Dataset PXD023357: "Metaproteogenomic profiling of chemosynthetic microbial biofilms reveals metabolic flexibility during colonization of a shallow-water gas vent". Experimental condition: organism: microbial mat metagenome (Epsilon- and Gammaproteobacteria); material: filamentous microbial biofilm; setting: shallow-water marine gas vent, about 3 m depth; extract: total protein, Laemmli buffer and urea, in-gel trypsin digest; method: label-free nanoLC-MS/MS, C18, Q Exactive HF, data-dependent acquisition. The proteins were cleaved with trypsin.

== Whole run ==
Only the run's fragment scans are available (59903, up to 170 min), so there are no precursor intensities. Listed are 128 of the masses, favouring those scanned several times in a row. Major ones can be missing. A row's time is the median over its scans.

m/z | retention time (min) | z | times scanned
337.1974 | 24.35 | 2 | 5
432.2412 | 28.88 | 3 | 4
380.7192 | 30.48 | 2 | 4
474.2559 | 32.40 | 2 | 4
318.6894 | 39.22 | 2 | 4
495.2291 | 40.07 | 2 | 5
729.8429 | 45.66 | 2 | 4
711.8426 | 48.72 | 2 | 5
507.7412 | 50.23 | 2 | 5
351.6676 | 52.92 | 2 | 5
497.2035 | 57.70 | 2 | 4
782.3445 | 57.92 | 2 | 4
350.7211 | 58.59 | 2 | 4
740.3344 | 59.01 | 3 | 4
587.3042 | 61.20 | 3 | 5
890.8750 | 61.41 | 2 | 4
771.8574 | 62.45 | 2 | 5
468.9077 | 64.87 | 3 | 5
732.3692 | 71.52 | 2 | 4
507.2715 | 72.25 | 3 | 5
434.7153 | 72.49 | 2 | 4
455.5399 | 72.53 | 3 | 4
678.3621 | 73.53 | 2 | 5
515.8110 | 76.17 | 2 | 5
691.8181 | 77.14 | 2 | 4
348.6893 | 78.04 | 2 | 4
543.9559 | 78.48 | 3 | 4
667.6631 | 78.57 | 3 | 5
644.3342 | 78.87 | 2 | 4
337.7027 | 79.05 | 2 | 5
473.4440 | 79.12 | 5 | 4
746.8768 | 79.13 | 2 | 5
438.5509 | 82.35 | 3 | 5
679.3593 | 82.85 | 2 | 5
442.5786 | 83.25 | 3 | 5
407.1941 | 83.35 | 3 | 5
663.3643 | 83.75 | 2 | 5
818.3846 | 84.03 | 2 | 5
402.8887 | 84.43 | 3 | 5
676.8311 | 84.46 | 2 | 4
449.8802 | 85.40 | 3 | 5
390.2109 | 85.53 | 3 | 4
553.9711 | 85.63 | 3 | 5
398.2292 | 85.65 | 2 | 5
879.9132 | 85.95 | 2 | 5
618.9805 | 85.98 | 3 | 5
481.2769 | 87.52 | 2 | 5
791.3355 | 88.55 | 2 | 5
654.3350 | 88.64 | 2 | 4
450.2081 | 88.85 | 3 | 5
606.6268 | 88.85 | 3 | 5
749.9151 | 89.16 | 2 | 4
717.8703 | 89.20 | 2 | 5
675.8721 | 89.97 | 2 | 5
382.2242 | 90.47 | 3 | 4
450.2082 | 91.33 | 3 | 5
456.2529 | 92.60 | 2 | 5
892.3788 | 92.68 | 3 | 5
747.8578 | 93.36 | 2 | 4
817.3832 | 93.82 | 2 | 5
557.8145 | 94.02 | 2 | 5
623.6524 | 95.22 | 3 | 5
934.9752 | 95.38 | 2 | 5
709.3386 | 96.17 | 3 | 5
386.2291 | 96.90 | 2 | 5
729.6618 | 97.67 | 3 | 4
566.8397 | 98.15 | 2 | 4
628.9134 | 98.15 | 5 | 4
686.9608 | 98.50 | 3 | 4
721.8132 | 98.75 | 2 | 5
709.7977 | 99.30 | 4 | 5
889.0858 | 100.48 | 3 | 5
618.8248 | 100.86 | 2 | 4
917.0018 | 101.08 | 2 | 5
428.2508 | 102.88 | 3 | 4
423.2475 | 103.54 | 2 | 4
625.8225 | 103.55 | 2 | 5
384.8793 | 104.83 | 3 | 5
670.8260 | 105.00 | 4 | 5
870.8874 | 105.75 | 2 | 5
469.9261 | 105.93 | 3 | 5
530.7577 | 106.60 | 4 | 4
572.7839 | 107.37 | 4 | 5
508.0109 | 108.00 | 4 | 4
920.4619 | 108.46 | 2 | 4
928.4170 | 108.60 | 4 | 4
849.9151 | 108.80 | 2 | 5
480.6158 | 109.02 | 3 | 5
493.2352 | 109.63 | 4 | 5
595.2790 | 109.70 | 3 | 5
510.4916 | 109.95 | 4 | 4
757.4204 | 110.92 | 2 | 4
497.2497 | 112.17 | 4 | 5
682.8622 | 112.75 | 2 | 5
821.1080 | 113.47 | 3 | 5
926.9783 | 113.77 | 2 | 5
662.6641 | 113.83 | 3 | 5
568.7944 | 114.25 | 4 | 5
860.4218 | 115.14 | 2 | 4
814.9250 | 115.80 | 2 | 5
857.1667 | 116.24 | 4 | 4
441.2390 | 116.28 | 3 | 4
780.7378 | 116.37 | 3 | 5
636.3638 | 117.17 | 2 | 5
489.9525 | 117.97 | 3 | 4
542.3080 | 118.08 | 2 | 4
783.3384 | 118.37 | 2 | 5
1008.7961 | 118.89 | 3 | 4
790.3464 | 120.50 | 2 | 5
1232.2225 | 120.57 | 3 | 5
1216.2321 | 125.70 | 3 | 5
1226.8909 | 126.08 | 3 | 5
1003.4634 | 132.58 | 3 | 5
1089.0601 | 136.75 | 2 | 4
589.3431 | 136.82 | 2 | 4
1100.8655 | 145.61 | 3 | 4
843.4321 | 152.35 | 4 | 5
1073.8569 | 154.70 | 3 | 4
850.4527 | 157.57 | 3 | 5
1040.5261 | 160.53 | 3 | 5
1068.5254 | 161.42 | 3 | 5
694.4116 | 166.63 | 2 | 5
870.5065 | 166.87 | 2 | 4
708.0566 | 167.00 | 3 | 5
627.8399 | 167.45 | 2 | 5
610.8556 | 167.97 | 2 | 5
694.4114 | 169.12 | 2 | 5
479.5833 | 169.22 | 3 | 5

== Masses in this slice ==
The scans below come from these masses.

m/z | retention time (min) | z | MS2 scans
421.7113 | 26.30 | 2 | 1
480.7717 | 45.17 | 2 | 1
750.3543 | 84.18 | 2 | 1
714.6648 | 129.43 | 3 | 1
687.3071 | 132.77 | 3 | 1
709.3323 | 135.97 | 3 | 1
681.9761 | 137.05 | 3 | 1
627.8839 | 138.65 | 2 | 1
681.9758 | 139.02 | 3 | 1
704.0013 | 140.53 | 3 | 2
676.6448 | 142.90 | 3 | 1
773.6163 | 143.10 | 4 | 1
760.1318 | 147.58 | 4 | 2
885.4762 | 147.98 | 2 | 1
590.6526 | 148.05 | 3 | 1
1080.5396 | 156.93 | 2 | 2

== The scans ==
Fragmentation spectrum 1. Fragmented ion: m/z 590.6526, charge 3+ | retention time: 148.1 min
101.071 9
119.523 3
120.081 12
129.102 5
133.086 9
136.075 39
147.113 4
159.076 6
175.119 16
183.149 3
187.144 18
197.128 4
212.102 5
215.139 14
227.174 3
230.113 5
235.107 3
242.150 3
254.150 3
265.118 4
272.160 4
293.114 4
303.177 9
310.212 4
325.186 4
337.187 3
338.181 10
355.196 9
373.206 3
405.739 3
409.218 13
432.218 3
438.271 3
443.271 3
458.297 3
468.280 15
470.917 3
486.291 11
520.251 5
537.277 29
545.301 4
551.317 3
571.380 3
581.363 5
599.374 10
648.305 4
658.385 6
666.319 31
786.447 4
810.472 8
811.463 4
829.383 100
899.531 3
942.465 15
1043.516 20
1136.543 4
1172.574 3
Explained peaks: 175.119 y_1 +R, 338.181 y_2 +Y, 409.218 y_3 +A, 537.277 y_4 +Q, 666.319 y_5 +E, 829.383 y_6 +Y, 942.465 y_7 +I, 1043.516 y_8 +T, 159.076 b_2 +TG, 272.160 b_3 +L, 373.206 b_4 +T, 486.291 b_5 +L, 599.374 b_6 +L, 520.251 y_4-NH3, 648.305 y_5-H2O, 254.150 b_3-H2O, 355.196 b_4-H2O, 468.280 b_5-H2O, 581.363 b_6-H2O, 810.472 b_8-H2O, 458.297 a_5, 571.380 a_6, 187.144 int. LT-CO, 197.128 int. LT-H2O, 212.102 int. QT-H2O, 215.139 int. LT, 227.174 int. LL, 230.113 int. QT, 235.107 int. AY, 242.150 int. LQ, 265.118 int. YE-CO, 293.114 int. YE, 101.071 Imm-Q, 136.075 Imm-Y
Interpretation: TGLTLLQTIYEQAYR [0.99]

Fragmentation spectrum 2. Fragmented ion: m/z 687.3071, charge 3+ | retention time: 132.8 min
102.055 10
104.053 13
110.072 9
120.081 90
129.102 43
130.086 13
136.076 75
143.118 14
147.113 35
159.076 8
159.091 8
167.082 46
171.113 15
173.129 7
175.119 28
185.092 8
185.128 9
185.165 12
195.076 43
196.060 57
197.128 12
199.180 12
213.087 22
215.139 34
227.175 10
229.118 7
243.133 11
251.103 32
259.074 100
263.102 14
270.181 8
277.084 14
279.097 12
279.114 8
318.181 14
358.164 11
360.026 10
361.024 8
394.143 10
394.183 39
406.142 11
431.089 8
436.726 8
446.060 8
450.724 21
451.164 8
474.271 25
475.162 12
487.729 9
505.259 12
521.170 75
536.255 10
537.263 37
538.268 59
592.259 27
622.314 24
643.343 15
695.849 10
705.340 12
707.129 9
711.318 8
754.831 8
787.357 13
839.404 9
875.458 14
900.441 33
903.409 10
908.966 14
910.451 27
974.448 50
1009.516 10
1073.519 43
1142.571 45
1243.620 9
Explained peaks: 147.113 y_1 +K, 538.268 y_4 +PFM(ox), 903.409 y_7 +NNH, 974.448 y_8 +A, 487.729 y_8(2+), 1073.519 y_9 +V, 537.263 y_9(2+), 1243.620 y_11 +GI, 622.314 y_11(2+), 695.849 y_12(2+) +F, 277.084 b_2 +EM(ox), 129.102 y_1-H2O, 130.086 y_1-NH3, 474.271 y_4-CH4SO, 910.451 y_8-CH4SO, 1009.516 y_9-CH4SO, 505.259 y_9-CH4SO(2+), 213.087 b_2-CH4SO, 259.074 b_2-H2O, 406.142 b_3-H2O, 521.170 b_4-H2O, 102.055 a_1, 270.181 int. GIV, 318.181 int. FGI, 394.143 int. FDM, 451.164 int. DMFG, 104.053 Imm-M, 110.072 Imm-H, 120.081 Imm-F
Interpretation: EM(ox)FDMFGIVANNHPFM(ox)K [0.70]; alternatively other [0.30]

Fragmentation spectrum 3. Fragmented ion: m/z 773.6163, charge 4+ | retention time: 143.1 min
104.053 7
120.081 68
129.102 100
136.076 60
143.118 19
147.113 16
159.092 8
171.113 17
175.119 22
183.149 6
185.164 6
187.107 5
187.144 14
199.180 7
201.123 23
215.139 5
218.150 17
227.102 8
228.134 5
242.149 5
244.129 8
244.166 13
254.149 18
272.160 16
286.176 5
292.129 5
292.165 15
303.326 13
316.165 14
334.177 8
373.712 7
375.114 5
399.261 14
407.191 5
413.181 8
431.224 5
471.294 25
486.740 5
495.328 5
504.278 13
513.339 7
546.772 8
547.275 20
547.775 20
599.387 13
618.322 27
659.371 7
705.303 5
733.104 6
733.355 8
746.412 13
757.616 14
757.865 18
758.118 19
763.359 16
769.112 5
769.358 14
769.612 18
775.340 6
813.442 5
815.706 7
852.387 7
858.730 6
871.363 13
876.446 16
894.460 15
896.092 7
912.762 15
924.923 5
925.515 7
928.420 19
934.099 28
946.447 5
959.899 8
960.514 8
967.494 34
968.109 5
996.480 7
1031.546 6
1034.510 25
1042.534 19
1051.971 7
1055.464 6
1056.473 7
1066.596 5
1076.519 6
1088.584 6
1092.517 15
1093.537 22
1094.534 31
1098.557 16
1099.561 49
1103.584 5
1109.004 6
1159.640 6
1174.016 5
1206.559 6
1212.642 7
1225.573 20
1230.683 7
Explained peaks: 175.119 y_1 +R, 504.278 y_4 +TVE, 618.322 y_5 +N, 746.412 y_6 +K, 373.712 y_6(2+), 431.224 y_7(2+) +D, 1206.559 y_10 +SEE, 959.899 y_16(2+), 1051.971 y_18(2+) +AI, 934.099 y_24(3+), 292.165 b_2 +YK, 407.191 b_3 +D, 763.359 b_6 +LQD, 876.446 b_7 +I, 244.129 y_4-NH3(2+), 486.740 y_8-H2O(2+), 757.616 precursor-CH4SO(4+), 769.112 precursor-H2O(4+), 769.358 precursor-NH3(4+), 104.053 Imm-M, 136.076 Imm-Y, 757.865 precursor-CH4SO(4+) isotope, 758.118 precursor-CH4SO(4+) 2nd isotope, 769.612 precursor-NH3(4+) isotope
Interpretation: YKDLQDIIAILGM(ox)DELSEEDKNTVER, carrying a calcium ion in place of two protons (+37.947 Da) at an undetermined site [0.40]; alternatively other [0.60]

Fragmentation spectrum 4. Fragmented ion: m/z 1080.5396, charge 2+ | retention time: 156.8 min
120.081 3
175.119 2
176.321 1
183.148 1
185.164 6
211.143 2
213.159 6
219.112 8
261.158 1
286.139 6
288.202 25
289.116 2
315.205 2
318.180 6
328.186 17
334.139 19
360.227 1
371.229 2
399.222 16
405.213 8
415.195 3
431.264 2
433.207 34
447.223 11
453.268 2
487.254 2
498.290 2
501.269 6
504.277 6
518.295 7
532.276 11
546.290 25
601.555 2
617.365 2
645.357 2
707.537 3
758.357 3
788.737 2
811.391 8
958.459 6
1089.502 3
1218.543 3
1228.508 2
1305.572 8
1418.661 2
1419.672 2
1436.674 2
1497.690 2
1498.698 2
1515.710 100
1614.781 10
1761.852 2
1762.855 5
Explained peaks: 175.119 y_1 +R, 288.202 y_2 +L, 504.277 y_4 +TD, 811.391 y_7 +GYS, 958.459 y_8 +F, 1089.502 y_9 +M, 1218.543 y_10 +E, 1305.572 y_11 +S, 1418.661 y_12 +L, 1515.710 y_13 +P, 758.357 y_13(2+), 1614.781 y_14 +V, 1761.852 y_15 +F, 213.159 b_2 +IV, 328.186 b_3 +D, 399.222 b_4 +A, 546.290 b_5 +F, 645.357 b_6 +V, 487.254 y_4-NH3, 1497.690 y_13-H2O, 185.164 a_2, 371.229 a_4, 518.295 a_5, 617.365 a_6, 183.148 int. PL-CO, 211.143 int. PL, 219.112 int. AF, 286.139 int. VDA, 318.180 int. AFV, 334.139 int. DAF, 433.207 int. VDAF, 120.081 Imm-F, 1419.672 y_12 isotope, 1498.698 y_13-H2O isotope, 1762.855 y_15 isotope
Interpretation: IVDAFVPLSEMFGYSTDLR [0.85]; alternatively other [0.15]

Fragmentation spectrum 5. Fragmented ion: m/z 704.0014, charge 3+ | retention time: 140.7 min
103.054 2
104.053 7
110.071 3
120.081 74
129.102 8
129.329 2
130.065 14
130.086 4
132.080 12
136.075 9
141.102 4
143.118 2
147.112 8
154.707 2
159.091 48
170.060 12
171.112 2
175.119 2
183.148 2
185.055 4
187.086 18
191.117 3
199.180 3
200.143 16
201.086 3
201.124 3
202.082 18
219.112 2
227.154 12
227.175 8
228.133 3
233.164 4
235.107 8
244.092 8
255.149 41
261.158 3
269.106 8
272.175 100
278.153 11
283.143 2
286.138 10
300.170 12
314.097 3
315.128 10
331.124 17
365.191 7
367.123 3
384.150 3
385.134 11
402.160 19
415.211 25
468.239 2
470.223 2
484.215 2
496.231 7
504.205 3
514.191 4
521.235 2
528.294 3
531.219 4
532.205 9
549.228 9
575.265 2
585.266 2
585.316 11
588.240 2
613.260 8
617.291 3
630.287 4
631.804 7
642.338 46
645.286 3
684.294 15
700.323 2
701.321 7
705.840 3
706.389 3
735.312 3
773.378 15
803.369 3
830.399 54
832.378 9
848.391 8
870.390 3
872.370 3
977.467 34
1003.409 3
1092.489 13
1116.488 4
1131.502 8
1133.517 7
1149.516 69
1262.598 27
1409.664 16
Explained peaks: 147.112 y_1 +K, 278.153 y_2 +M, 415.211 y_3 +H, 528.294 y_4 +L, 585.316 y_5 +G, 642.338 y_6 +G, 773.378 y_7 +M, 830.399 y_8 +G, 977.467 y_9 +F, 1092.489 y_10 +D, 1149.516 y_11 +G, 575.265 y_11(2+), 1262.598 y_12 +L, 631.804 y_12(2+), 1409.664 y_13 +F, 300.170 b_2 +WI, 630.287 b_5 +SNE, 701.321 b_6 +A, 848.391 b_7 +F, 1133.517 b_10 +LGD, 129.102 y_1-H2O, 130.086 y_1-NH3, 1131.502 y_11-H2O, 484.215 b_4-NH3, 613.260 b_5-NH3, 684.294 b_6-NH3, 1116.488 b_10-NH3, 272.175 a_2, 143.118 int. LG-CO, 171.112 int. LG, 191.117 int. AF-CO, 201.086 int. EA, 201.124 int. IS, 202.082 int. SN, 219.112 int. AF, 228.133 int. GGL, 233.164 int. FL-CO, 244.092 int. NE, 261.158 int. FL, 269.106 int. HM, 286.138 int. LGD, 315.128 int. NEA, 331.124 int. SNE, 365.191 int. GGLH, 402.160 int. SNEA, 104.053 Imm-M, 110.071 Imm-H, 120.081 Imm-F, 159.091 Imm-W
Interpretation: WISNEAFLGDFGMGGLHMK [0.99]

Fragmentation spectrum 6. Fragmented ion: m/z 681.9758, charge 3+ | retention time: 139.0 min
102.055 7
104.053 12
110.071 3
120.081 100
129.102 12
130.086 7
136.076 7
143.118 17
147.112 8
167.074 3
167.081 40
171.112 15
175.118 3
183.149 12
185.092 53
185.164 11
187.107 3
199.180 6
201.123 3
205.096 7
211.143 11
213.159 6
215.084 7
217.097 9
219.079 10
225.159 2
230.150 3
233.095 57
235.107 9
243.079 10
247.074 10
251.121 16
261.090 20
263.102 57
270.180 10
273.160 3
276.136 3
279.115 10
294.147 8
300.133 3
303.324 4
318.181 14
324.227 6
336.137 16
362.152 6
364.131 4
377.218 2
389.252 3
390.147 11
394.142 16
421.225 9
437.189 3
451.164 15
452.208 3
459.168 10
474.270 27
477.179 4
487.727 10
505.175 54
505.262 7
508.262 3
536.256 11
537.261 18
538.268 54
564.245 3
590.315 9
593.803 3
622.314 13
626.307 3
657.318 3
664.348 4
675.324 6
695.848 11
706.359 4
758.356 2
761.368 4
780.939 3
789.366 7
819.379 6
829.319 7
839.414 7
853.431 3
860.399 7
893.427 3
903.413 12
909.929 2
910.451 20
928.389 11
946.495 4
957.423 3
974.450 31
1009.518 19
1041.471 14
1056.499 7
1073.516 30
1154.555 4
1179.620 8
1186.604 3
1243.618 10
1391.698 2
Explained peaks: 147.112 y_1 +K, 294.147 y_2 +M(ox), 538.268 y_4 +PF, 675.324 y_5 +H, 789.366 y_6 +N, 903.413 y_7 +N, 452.208 y_7(2+), 974.450 y_8 +A, 487.727 y_8(2+), 1073.516 y_9 +V, 537.261 y_9(2+), 1186.604 y_10 +I, 593.803 y_10(2+), 1243.618 y_11 +G, 622.314 y_11(2+), 695.848 y_12(2+) +F, 761.368 y_13(2+) +M, 261.090 b_2 +EM, 129.102 y_1-H2O, 130.086 y_1-NH3, 230.150 y_2-CH4SO, 276.136 y_2-H2O, 377.218 y_3-CH4SO, 474.270 y_4-CH4SO, 839.414 y_7-CH4SO, 910.451 y_8-CH4SO, 957.423 y_8-NH3, 1009.518 y_9-CH4SO, 1056.499 y_9-NH3, 505.262 y_9-CH4SO(2+), 1179.620 y_11-CH4SO, 590.315 y_11-CH4SO(2+), 243.079 b_2-H2O, 390.147 b_3-H2O, 505.175 b_4-H2O, 102.055 a_1, 233.095 a_2, 143.118 int. GI-CO, 171.112 int. GI, 185.164 int. IV-CO, 205.096 int. FG, 213.159 int. IV, 219.079 int. DM-CO, 235.107 int. FD-CO, 247.074 int. DM, 251.121 int. MF-CO, 263.102 int. FD, 270.180 int. GIV, 279.115 int. MF, 318.181 int. FGI, 336.137 int. MFG, 394.142 int. MFD, 437.189 int. ANNH, 451.164 int. DMFG, 104.053 Imm-M, 110.071 Imm-H, 120.081 Imm-F
Interpretation: EMFDMFGIVANNHPFM(ox)K [0.99]

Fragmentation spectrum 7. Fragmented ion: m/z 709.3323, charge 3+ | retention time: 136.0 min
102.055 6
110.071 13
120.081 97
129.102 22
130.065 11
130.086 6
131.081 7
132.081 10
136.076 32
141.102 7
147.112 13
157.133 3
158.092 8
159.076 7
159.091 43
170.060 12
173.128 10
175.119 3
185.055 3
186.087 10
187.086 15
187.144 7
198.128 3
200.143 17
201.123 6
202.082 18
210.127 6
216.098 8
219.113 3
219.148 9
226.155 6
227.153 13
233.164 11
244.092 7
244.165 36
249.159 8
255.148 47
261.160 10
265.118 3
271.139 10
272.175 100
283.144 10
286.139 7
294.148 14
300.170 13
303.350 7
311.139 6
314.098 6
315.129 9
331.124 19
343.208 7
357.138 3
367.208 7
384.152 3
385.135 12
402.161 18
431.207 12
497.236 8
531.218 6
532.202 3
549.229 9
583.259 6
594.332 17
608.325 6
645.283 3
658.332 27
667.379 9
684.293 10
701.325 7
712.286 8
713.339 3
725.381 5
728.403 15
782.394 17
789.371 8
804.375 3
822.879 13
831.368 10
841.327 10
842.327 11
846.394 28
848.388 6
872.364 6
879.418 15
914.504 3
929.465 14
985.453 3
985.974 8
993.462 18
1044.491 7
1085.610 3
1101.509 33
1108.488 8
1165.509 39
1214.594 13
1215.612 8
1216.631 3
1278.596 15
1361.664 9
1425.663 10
Compared with scan 5, the neutral mass is about 15.99 Da heavier. The peaks in common include that scan's b_2, b_6, b_7 and y_1. Shifted by that mass: scan 5's y_2 to 294.148, y_3 to 431.207, y_6 to 658.332, y_7 to 789.371, y_8 to 846.394.
Explained peaks: 147.112 y_1 +K, 294.148 y_2 +M(ox), 431.207 y_3 +H, 658.332 y_6 +GGL, 789.371 y_7 +M, 846.394 y_8 +G, 993.462 y_9 +F, 497.236 y_9(2+), 1108.488 y_10 +D, 1165.509 y_11 +G, 583.259 y_11(2+), 1278.596 y_12 +L, 1425.663 y_13 +F, 713.339 y_13(2+), 300.170 b_2 +WI, 701.325 b_6, 848.388 b_7 +F, 129.102 y_1-H2O, 130.086 y_1-NH3, 367.208 y_3-CH4SO, 594.332 y_6-CH4SO, 782.394 y_8-CH4SO, 929.465 y_9-CH4SO, 1044.491 y_10-CH4SO, 1101.509 y_11-CH4SO, 1214.594 y_12-CH4SO, 1361.664 y_13-CH4SO, 804.375 y_15-H2O(2+), 684.293 b_6-NH3, 831.368 b_7-NH3, 272.175 a_2, 173.128 int. IS-CO, 201.123 int. IS, 202.082 int. SN, 216.098 int. NE-CO, 219.113 int. AF, 233.164 int. FL-CO, 244.092 int. NE, 261.160 int. FL, 286.139 int. LGD, 315.129 int. NEA, 331.124 int. SNE, 402.161 int. SNEA, 102.055 Imm-E, 110.071 Imm-H, 120.081 Imm-F, 159.091 Imm-W
Interpretation: WISNEAFLGDFGMGGLHM(ox)K [0.99]

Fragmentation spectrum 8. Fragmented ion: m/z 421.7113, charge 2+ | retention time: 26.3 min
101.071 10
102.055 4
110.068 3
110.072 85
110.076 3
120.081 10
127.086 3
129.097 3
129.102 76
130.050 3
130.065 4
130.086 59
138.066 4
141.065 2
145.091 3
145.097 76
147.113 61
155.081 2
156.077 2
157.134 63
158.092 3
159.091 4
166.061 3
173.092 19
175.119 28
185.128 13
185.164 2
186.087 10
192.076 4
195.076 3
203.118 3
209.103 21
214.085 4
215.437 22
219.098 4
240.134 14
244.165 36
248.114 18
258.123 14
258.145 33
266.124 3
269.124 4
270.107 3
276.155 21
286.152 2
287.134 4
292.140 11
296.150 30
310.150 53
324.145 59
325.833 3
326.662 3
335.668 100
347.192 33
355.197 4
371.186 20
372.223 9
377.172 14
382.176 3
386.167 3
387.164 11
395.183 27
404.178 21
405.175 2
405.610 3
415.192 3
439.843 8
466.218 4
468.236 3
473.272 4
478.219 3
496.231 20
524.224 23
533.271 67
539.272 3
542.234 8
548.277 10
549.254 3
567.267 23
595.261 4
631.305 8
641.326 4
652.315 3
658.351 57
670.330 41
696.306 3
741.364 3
Explained peaks: 147.113 y_1 +K, 276.155 y_2 +E, 347.192 y_3 +A, 533.271 y_4 +W, 670.330 y_5 +H, 335.668 y_5(2+), 741.364 y_6 +A, 371.186 y_6(2+), 173.092 b_2 +TA, 310.150 b_3 +H, 496.231 b_4 +W, 567.267 b_5 +A, 696.306 b_6 +E, 129.102 y_1-H2O, 130.086 y_1-NH3, 258.145 y_2-H2O, 652.315 y_5-H2O, 326.662 y_5-H2O(2+), 155.081 b_2-H2O, 292.140 b_3-H2O, 478.219 b_4-H2O, 549.254 b_5-H2O, 145.097 a_2, 468.236 a_4, 539.272 a_5, 209.103 int. AH, 258.123 int. WA, 296.150 int. HW-CO, 324.145 int. HW, 387.164 int. WAE, 395.183 int. AHW, 466.218 int. AHWA, 524.224 int. HWAE, 102.055 Imm-E, 110.072 Imm-H, 159.091 Imm-W
Interpretation: TAHWAEK [0.99]

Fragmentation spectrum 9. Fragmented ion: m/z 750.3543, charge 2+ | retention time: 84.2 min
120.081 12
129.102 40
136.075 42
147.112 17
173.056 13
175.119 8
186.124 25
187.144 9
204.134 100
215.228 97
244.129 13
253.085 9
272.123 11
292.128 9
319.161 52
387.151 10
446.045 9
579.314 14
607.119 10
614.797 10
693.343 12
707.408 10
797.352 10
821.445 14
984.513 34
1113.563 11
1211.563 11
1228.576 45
Explained peaks: 147.112 y_1 +K, 204.134 y_2 +G, 319.161 y_3 +D, 579.314 y_5 +FI, 707.408 y_6 +K, 821.445 y_7 +N, 984.513 y_8 +Y, 1113.563 y_9 +E, 1228.576 y_10 +D, 614.797 y_10(2+), 173.056 b_2 +DG, 272.123 b_3 +V, 387.151 b_4 +D, 129.102 y_1-H2O, 186.124 y_2-H2O, 1211.563 y_10-NH3, 244.129 a_3, 120.081 Imm-F, 136.075 Imm-Y
Interpretation: DGVDEYNKFIDGK [0.99]

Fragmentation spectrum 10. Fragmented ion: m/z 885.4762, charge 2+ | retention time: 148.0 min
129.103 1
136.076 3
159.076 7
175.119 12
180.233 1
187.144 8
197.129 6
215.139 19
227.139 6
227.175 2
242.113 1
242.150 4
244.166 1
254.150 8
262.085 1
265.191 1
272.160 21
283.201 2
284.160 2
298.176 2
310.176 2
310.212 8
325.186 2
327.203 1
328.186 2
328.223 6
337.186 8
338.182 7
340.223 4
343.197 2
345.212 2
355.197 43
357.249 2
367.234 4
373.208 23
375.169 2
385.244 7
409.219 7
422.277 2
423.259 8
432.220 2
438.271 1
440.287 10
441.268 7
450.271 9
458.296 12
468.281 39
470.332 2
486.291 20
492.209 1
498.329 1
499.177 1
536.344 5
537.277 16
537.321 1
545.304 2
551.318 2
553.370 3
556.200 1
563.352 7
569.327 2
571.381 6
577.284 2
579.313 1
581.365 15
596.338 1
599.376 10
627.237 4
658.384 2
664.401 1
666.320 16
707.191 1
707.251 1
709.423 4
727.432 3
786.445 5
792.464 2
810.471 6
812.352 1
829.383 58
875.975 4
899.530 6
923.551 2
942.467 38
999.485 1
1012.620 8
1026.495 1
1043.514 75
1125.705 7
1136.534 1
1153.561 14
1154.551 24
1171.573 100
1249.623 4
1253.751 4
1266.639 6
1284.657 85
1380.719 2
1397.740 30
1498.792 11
Same neutral mass as scan 1, in a different charge state and at about the same time. Shared peaks include that scan's y_1, y_2, y_3, y_4, y_5, y_6, y_7 and y_8.
Explained peaks: 175.119 y_1 +R, 338.182 y_2 +Y, 409.219 y_3 +A, 537.277 y_4 +Q, 666.320 y_5 +E, 829.383 y_6 +Y, 942.467 y_7 +I, 1043.514 y_8 +T, 1171.573 y_9 +Q, 1284.657 y_10 +L, 1397.740 y_11 +L, 1498.792 y_12 +T, 159.076 b_2 +TG, 272.160 b_3 +L, 373.208 b_4 +T, 486.291 b_5 +L, 599.376 b_6 +L, 727.432 b_7 +Q, 812.352 y_6-NH3, 1026.495 y_8-NH3, 1153.561 y_9-H2O, 1154.551 y_9-NH3, 577.284 y_9-H2O(2+), 1266.639 y_10-H2O, 1380.719 y_11-NH3, 254.150 b_3-H2O, 355.197 b_4-H2O, 468.281 b_5-H2O, 581.365 b_6-H2O, 709.423 b_7-H2O, 810.471 b_8-H2O, 923.551 b_9-H2O, 244.166 a_3, 345.212 a_4, 458.296 a_5, 571.381 a_6, 187.144 int. LT-CO, 197.129 int. LT-H2O, 215.139 int. LT, 227.175 int. LL, 242.150 int. LQ, 310.212 int. LTL-H2O, 325.186 int. LQT-H2O, 328.223 int. LTL, 343.197 int. LQT, 385.244 int. GLTL, 492.209 int. YEQA, 136.076 Imm-Y
Interpretation: TGLTLLQTIYEQAYR [0.99]

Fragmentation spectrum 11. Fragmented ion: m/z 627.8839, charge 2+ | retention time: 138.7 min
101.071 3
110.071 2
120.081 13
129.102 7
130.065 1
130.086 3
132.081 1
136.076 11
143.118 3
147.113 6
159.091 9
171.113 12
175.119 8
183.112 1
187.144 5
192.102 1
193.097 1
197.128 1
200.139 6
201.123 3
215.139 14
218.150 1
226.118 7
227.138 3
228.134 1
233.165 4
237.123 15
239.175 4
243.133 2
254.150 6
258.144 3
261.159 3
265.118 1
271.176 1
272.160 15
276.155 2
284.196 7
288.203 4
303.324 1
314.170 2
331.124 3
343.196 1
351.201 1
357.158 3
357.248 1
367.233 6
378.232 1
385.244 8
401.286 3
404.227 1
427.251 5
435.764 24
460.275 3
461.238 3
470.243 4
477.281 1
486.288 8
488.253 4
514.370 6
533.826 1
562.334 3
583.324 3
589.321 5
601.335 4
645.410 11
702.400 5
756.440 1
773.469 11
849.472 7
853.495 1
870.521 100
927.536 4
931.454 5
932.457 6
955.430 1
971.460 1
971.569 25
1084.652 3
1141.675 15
Explained peaks: 175.119 y_1 +R, 288.203 y_2 +L, 401.286 y_3 +I, 514.370 y_4 +L, 645.410 y_5 +M, 773.469 y_6 +Q, 870.521 y_7 +P, 435.764 y_7(2+), 971.569 y_8 +T, 486.288 y_8(2+), 1084.652 y_9 +I, 1141.675 y_10 +G, 171.113 b_2 +IG, 284.196 b_3 +I, 385.244 b_4 +T, 271.176 y_2-NH3, 756.440 y_6-NH3, 853.495 y_7-NH3, 427.251 y_7-NH3(2+), 477.281 y_8-H2O(2+), 533.826 y_9-H2O(2+), 562.334 y_10-H2O(2+), 367.233 b_4-H2O, 143.118 a_2, 357.248 a_4, 187.144 int. IT-CO, 197.128 int. IT-H2O, 215.139 int. IT, 226.118 int. PQ, 254.150 int. GIT-H2O, 272.160 int. GIT, 357.158 int. PQM, 470.243 int. PQML, 583.324 int. PQMLI, 101.071 Imm-Q
Interpretation: IGITPQMLILR [0.99]

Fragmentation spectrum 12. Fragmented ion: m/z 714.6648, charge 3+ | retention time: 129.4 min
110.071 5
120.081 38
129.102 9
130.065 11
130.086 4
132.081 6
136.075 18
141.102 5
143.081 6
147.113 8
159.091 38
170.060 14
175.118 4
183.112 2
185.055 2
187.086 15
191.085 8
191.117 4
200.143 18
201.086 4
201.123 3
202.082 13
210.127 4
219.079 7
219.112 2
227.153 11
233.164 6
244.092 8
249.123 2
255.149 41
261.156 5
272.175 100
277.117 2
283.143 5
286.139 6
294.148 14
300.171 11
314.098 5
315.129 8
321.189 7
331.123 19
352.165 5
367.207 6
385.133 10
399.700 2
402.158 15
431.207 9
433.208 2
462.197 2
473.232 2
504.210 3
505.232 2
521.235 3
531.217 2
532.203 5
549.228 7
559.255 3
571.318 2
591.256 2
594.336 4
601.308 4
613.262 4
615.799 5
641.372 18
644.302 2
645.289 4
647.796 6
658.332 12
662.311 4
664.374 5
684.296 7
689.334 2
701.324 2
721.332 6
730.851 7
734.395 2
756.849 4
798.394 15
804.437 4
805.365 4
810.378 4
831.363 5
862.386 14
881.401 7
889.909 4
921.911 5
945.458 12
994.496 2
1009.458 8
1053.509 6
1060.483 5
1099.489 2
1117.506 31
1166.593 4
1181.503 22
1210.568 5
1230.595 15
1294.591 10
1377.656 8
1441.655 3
Compared with scan 7, the neutral mass is about 16.00 Da heavier. Recurring here: scan 7's b_2, b_6, y_1, y_2, y_3 and y_6. Shifted by that mass, divided by the ion's charge: scan 7's y_7 to 805.365, y_8 to 862.386, y_9 to 1009.458, y_9(2+) to 505.232, y_11 to 1181.503.
Explained peaks: 147.113 y_1 +K, 294.148 y_2 +M(ox), 431.207 y_3 +H, 601.308 y_5 +GL, 658.332 y_6 +G, 805.365 y_7 +M(ox), 862.386 y_8 +G, 1009.458 y_9 +F, 505.232 y_9(2+), 1181.503 y_11 +GD, 591.256 y_11(2+), 1294.591 y_12 +L, 647.796 y_12(2+), 1441.655 y_13 +F, 721.332 y_13(2+), 756.849 y_14(2+) +A, 921.911 y_17(2+) +SNE, 300.171 b_2 +WI, 701.324 b_6, 129.102 y_1-H2O, 130.086 y_1-NH3, 277.117 y_2-NH3, 367.207 y_3-CH4SO, 594.336 y_6-CH4SO, 798.394 y_8-CH4SO, 945.458 y_9-CH4SO, 473.232 y_9-CH4SO(2+), 1060.483 y_10-CH4SO, 1117.506 y_11-CH4SO, 559.255 y_11-CH4SO(2+), 1230.595 y_12-CH4SO, 615.799 y_12-CH4SO(2+), 1377.656 y_13-CH4SO, 689.334 y_13-CH4SO(2+), 889.909 y_17-CH4SO(2+), 613.262 b_5-NH3, 684.296 b_6-NH3, 831.363 b_7-NH3, 272.175 a_2, 286.139 int. LGD, 315.129 int. NEA, 331.123 int. SNE, 402.158 int. SNEA, 433.208 int. FLGD, 462.197 int. NEAF, 110.071 Imm-H, 120.081 Imm-F, 159.091 Imm-W
Interpretation: WISNEAFLGDFGM(ox)GGLHM(ox)K [0.99]

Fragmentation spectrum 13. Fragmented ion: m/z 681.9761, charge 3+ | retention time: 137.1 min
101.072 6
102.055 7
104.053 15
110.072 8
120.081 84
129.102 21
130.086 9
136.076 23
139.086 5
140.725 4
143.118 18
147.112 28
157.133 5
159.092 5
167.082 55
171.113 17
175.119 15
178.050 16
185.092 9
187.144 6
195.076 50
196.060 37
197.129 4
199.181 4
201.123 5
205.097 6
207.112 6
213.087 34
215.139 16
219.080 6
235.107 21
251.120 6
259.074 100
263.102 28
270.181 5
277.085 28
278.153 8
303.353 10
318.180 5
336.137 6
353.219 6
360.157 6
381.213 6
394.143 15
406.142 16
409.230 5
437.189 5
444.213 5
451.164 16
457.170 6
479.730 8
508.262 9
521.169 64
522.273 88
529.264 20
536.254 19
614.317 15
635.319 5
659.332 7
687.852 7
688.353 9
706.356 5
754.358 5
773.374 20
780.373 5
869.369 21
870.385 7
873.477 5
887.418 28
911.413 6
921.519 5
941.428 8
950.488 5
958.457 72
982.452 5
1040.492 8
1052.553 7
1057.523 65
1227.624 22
Explained peaks: 147.112 y_1 +K, 278.153 y_2 +M, 522.273 y_4 +PF, 659.332 y_5 +H, 773.374 y_6 +N, 887.418 y_7 +N, 444.213 y_7(2+), 958.457 y_8 +A, 479.730 y_8(2+), 1057.523 y_9 +V, 529.264 y_9(2+), 1227.624 y_11 +GI, 614.317 y_11(2+), 687.852 y_12(2+) +F, 277.085 b_2 +EM(ox), 129.102 y_1-H2O, 130.086 y_1-NH3, 870.385 y_7-NH3, 941.428 y_8-NH3, 1040.492 y_9-NH3, 213.087 b_2-CH4SO, 259.074 b_2-H2O, 360.157 b_3-CH4SO, 406.142 b_3-H2O, 521.169 b_4-H2O, 102.055 a_1, 143.118 int. GI-CO, 171.113 int. GI, 205.097 int. FG, 235.107 int. FD-CO, 263.102 int. FD, 270.181 int. GIV, 318.180 int. FGI, 336.137 int. MFG, 394.143 int. FDM, 437.189 int. ANNH, 451.164 int. DMFG, 104.053 Imm-M, 110.072 Imm-H, 120.081 Imm-F, 688.353 y_12(2+) isotope
Interpretation: EM(ox)FDMFGIVANNHPFMK [0.99]

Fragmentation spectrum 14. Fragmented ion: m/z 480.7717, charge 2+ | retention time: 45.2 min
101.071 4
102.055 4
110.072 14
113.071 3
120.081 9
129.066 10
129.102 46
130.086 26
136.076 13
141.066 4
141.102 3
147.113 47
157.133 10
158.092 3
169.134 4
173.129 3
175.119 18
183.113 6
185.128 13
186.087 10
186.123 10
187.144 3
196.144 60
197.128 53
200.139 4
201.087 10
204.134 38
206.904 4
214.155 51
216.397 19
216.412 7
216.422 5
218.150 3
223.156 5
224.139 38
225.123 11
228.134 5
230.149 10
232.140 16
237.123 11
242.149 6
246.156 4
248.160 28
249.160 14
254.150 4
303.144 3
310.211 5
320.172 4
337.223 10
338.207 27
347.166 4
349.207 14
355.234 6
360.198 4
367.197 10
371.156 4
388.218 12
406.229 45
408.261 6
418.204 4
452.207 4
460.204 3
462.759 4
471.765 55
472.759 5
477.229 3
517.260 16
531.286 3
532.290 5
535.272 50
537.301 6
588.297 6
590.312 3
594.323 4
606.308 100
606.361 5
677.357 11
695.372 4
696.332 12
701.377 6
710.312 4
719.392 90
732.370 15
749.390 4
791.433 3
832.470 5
Explained peaks: 147.113 y_1 +K, 248.160 y_2 +T, 349.207 y_3 +T, 406.229 y_4 +G, 535.272 y_5 +E, 606.308 y_6 +A, 719.392 y_7 +L, 360.198 y_7(2+), 832.470 y_8 +L, 242.149 b_2 +QL, 355.234 b_3 +L, 129.102 y_1-H2O, 130.086 y_1-NH3, 230.149 y_2-H2O, 388.218 y_4-H2O, 517.260 y_5-H2O, 588.297 y_6-H2O, 701.377 y_7-H2O, 224.139 b_2-H2O, 225.123 b_2-NH3, 337.223 b_3-H2O, 338.207 b_3-NH3, 408.261 b_4-H2O, 537.301 b_5-H2O, 594.323 b_6-H2O, 695.372 b_7-H2O, 101.071 a_1, 214.155 a_2, 471.765 precursor-H2O(2+), 157.133 int. LA-CO, 185.128 int. LA, 201.087 int. AE, 102.055 Imm-E
Interpretation: QLLAEGTTK [0.99]

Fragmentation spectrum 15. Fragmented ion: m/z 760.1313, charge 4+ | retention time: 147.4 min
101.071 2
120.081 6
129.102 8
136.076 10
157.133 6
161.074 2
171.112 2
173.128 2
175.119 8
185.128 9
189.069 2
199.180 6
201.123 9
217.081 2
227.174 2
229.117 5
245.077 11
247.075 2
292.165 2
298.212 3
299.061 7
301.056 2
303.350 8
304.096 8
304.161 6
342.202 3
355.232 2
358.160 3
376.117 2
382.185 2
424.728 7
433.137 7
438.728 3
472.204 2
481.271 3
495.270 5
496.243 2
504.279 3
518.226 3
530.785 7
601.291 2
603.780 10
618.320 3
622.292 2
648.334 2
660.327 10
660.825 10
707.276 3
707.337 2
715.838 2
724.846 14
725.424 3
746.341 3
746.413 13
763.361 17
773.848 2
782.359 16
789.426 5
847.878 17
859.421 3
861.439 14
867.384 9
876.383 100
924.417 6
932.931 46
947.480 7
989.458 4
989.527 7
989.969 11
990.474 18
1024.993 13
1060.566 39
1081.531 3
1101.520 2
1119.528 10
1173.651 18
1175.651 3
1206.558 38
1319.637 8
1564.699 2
Explained peaks: 175.119 y_1 +R, 304.161 y_2 +E, 504.279 y_4 +TV, 618.320 y_5 +N, 746.413 y_6 +K, 861.439 y_7 +D, 990.474 y_8 +E, 1119.528 y_9 +E, 1206.558 y_10 +S, 603.780 y_10(2+), 1319.637 y_11 +L, 660.327 y_11(2+), 724.846 y_12(2+) +E, 782.359 y_13(2+) +D, 847.878 y_14(2+) +M, 876.383 y_15(2+) +G, 932.931 y_16(2+) +L, 622.292 y_16(3+), 1024.993 y_18(2+) +AI, 1081.531 y_19(2+) +I, 292.165 b_2 +YK, 648.334 b_5 +DLQ, 763.361 b_6 +D, 382.185 b_6(2+), 438.728 b_7(2+) +I, 989.527 b_8 +I, 495.270 b_8(2+), 1060.566 b_9 +A, 530.785 b_9(2+), 1173.651 b_10 +I, 601.291 y_5-NH3, 1101.520 y_9-H2O, 715.838 y_12-H2O(2+), 773.848 y_13-NH3(2+), 867.384 y_15-H2O(2+), 924.417 y_16-NH3(2+), 746.341 b_6-NH3, 859.421 b_7-NH3, 157.133 int. IA-CO, 161.074 int. GM-CO, 171.112 int. LG, 173.128 int. LS-CO, 185.128 int. IA, 189.069 int. GM, 199.180 int. II-CO, 201.123 int. LS, 217.081 int. SE, 227.174 int. II, 229.117 int. DL, 245.077 int. DE, 247.075 int. MD, 298.212 int. IIA, 304.096 int. GMD, 342.202 int. DII, 355.232 int. AILG, 358.160 int. DEL, 376.117 int. MDE, 433.137 int. GMDE, 472.204 int. DLQD, 101.071 Imm-Q, 136.076 Imm-Y, 660.825 y_11(2+) isotope
Interpretation: YKDLQDIIAILGMDELSEEDKNTVER [0.98]

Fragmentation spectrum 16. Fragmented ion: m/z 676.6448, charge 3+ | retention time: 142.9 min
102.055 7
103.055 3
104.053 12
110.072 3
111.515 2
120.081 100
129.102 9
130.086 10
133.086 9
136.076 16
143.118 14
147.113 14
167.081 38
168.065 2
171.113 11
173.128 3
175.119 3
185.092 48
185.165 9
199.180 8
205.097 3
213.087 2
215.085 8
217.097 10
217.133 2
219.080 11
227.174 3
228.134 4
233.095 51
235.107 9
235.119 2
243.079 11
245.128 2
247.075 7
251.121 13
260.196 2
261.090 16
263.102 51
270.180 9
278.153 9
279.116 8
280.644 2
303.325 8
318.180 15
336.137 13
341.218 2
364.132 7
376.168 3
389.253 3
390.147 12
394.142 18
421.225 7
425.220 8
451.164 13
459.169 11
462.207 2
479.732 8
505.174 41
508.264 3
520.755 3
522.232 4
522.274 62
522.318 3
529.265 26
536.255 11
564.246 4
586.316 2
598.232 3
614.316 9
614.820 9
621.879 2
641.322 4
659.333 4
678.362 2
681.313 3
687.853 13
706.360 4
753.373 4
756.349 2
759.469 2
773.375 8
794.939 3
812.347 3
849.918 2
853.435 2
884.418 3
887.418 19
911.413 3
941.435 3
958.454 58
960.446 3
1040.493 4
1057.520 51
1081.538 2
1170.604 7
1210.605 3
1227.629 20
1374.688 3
Against scan 6, the neutral mass is about 15.99 Da lighter. The peaks in common include scan 6's b_2 and y_1. Moved by the same mass: scan 6's y_2 to 278.153, y_4 to 522.274, y_5 to 659.333, y_6 to 773.375, y_7 to 887.418.
Explained peaks: 147.113 y_1 +K, 278.153 y_2 +M, 425.220 y_3 +F, 522.274 y_4 +P, 659.333 y_5 +H, 773.375 y_6 +N, 887.418 y_7 +N, 958.454 y_8 +A, 479.732 y_8(2+), 1057.520 y_9 +V, 529.265 y_9(2+), 1170.604 y_10 +I, 1227.629 y_11 +G, 614.316 y_11(2+), 1374.688 y_12 +F, 687.853 y_12(2+), 753.373 y_13(2+) +M, 884.418 y_15(2+) +FD, 261.090 b_2 +EM, 129.102 y_1-H2O, 130.086 y_1-NH3, 756.349 y_6-NH3, 941.435 y_8-NH3, 1040.493 y_9-NH3, 520.755 y_9-NH3(2+), 1210.605 y_11-NH3, 243.079 b_2-H2O, 390.147 b_3-H2O, 505.174 b_4-H2O, 102.055 a_1, 233.095 a_2, 143.118 int. GI-CO, 171.113 int. GI, 205.097 int. FG, 217.133 int. PF-CO, 219.080 int. DM-CO, 235.107 int. FD-CO, 235.119 int. HP, 245.128 int. PF, 247.075 int. DM, 251.121 int. MF-CO, 263.102 int. FD, 270.180 int. GIV, 279.116 int. MF, 318.180 int. FGI, 336.137 int. MFG, 341.218 int. GIVA, 376.168 int. PFM, 394.142 int. MFD, 451.164 int. DMFG, 104.053 Imm-M, 110.072 Imm-H, 120.081 Imm-F, 614.820 y_11(2+) isotope
Interpretation: EMFDMFGIVANNHPFMK [0.99]

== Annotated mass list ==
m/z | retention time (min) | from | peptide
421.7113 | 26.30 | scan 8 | TAHWAEK
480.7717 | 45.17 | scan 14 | QLLAEGTTK
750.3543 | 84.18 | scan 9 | DGVDEYNKFIDGK
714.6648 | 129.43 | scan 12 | WISNEAFLGDFGM(ox)GGLHM(ox)K
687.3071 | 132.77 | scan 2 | EM(ox)FDMFGIVANNHPFM(ox)K (uncertain)
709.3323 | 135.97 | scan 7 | WISNEAFLGDFGMGGLHM(ox)K
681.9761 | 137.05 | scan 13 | EM(ox)FDMFGIVANNHPFMK
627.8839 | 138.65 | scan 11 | IGITPQMLILR
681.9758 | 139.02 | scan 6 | EMFDMFGIVANNHPFM(ox)K
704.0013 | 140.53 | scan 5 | WISNEAFLGDFGMGGLHMK
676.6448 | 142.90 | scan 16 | EMFDMFGIVANNHPFMK
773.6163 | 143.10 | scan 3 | YKDLQDIIAILGM(ox)DELSEEDKNTVER with a calcium ion in place of two protons (+37.947 Da) (unlocalised) (only a guess)
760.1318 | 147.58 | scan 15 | YKDLQDIIAILGMDELSEEDKNTVER
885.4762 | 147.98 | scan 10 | TGLTLLQTIYEQAYR
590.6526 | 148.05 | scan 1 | TGLTLLQTIYEQAYR
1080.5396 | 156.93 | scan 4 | IVDAFVPLSEMFGYSTDLR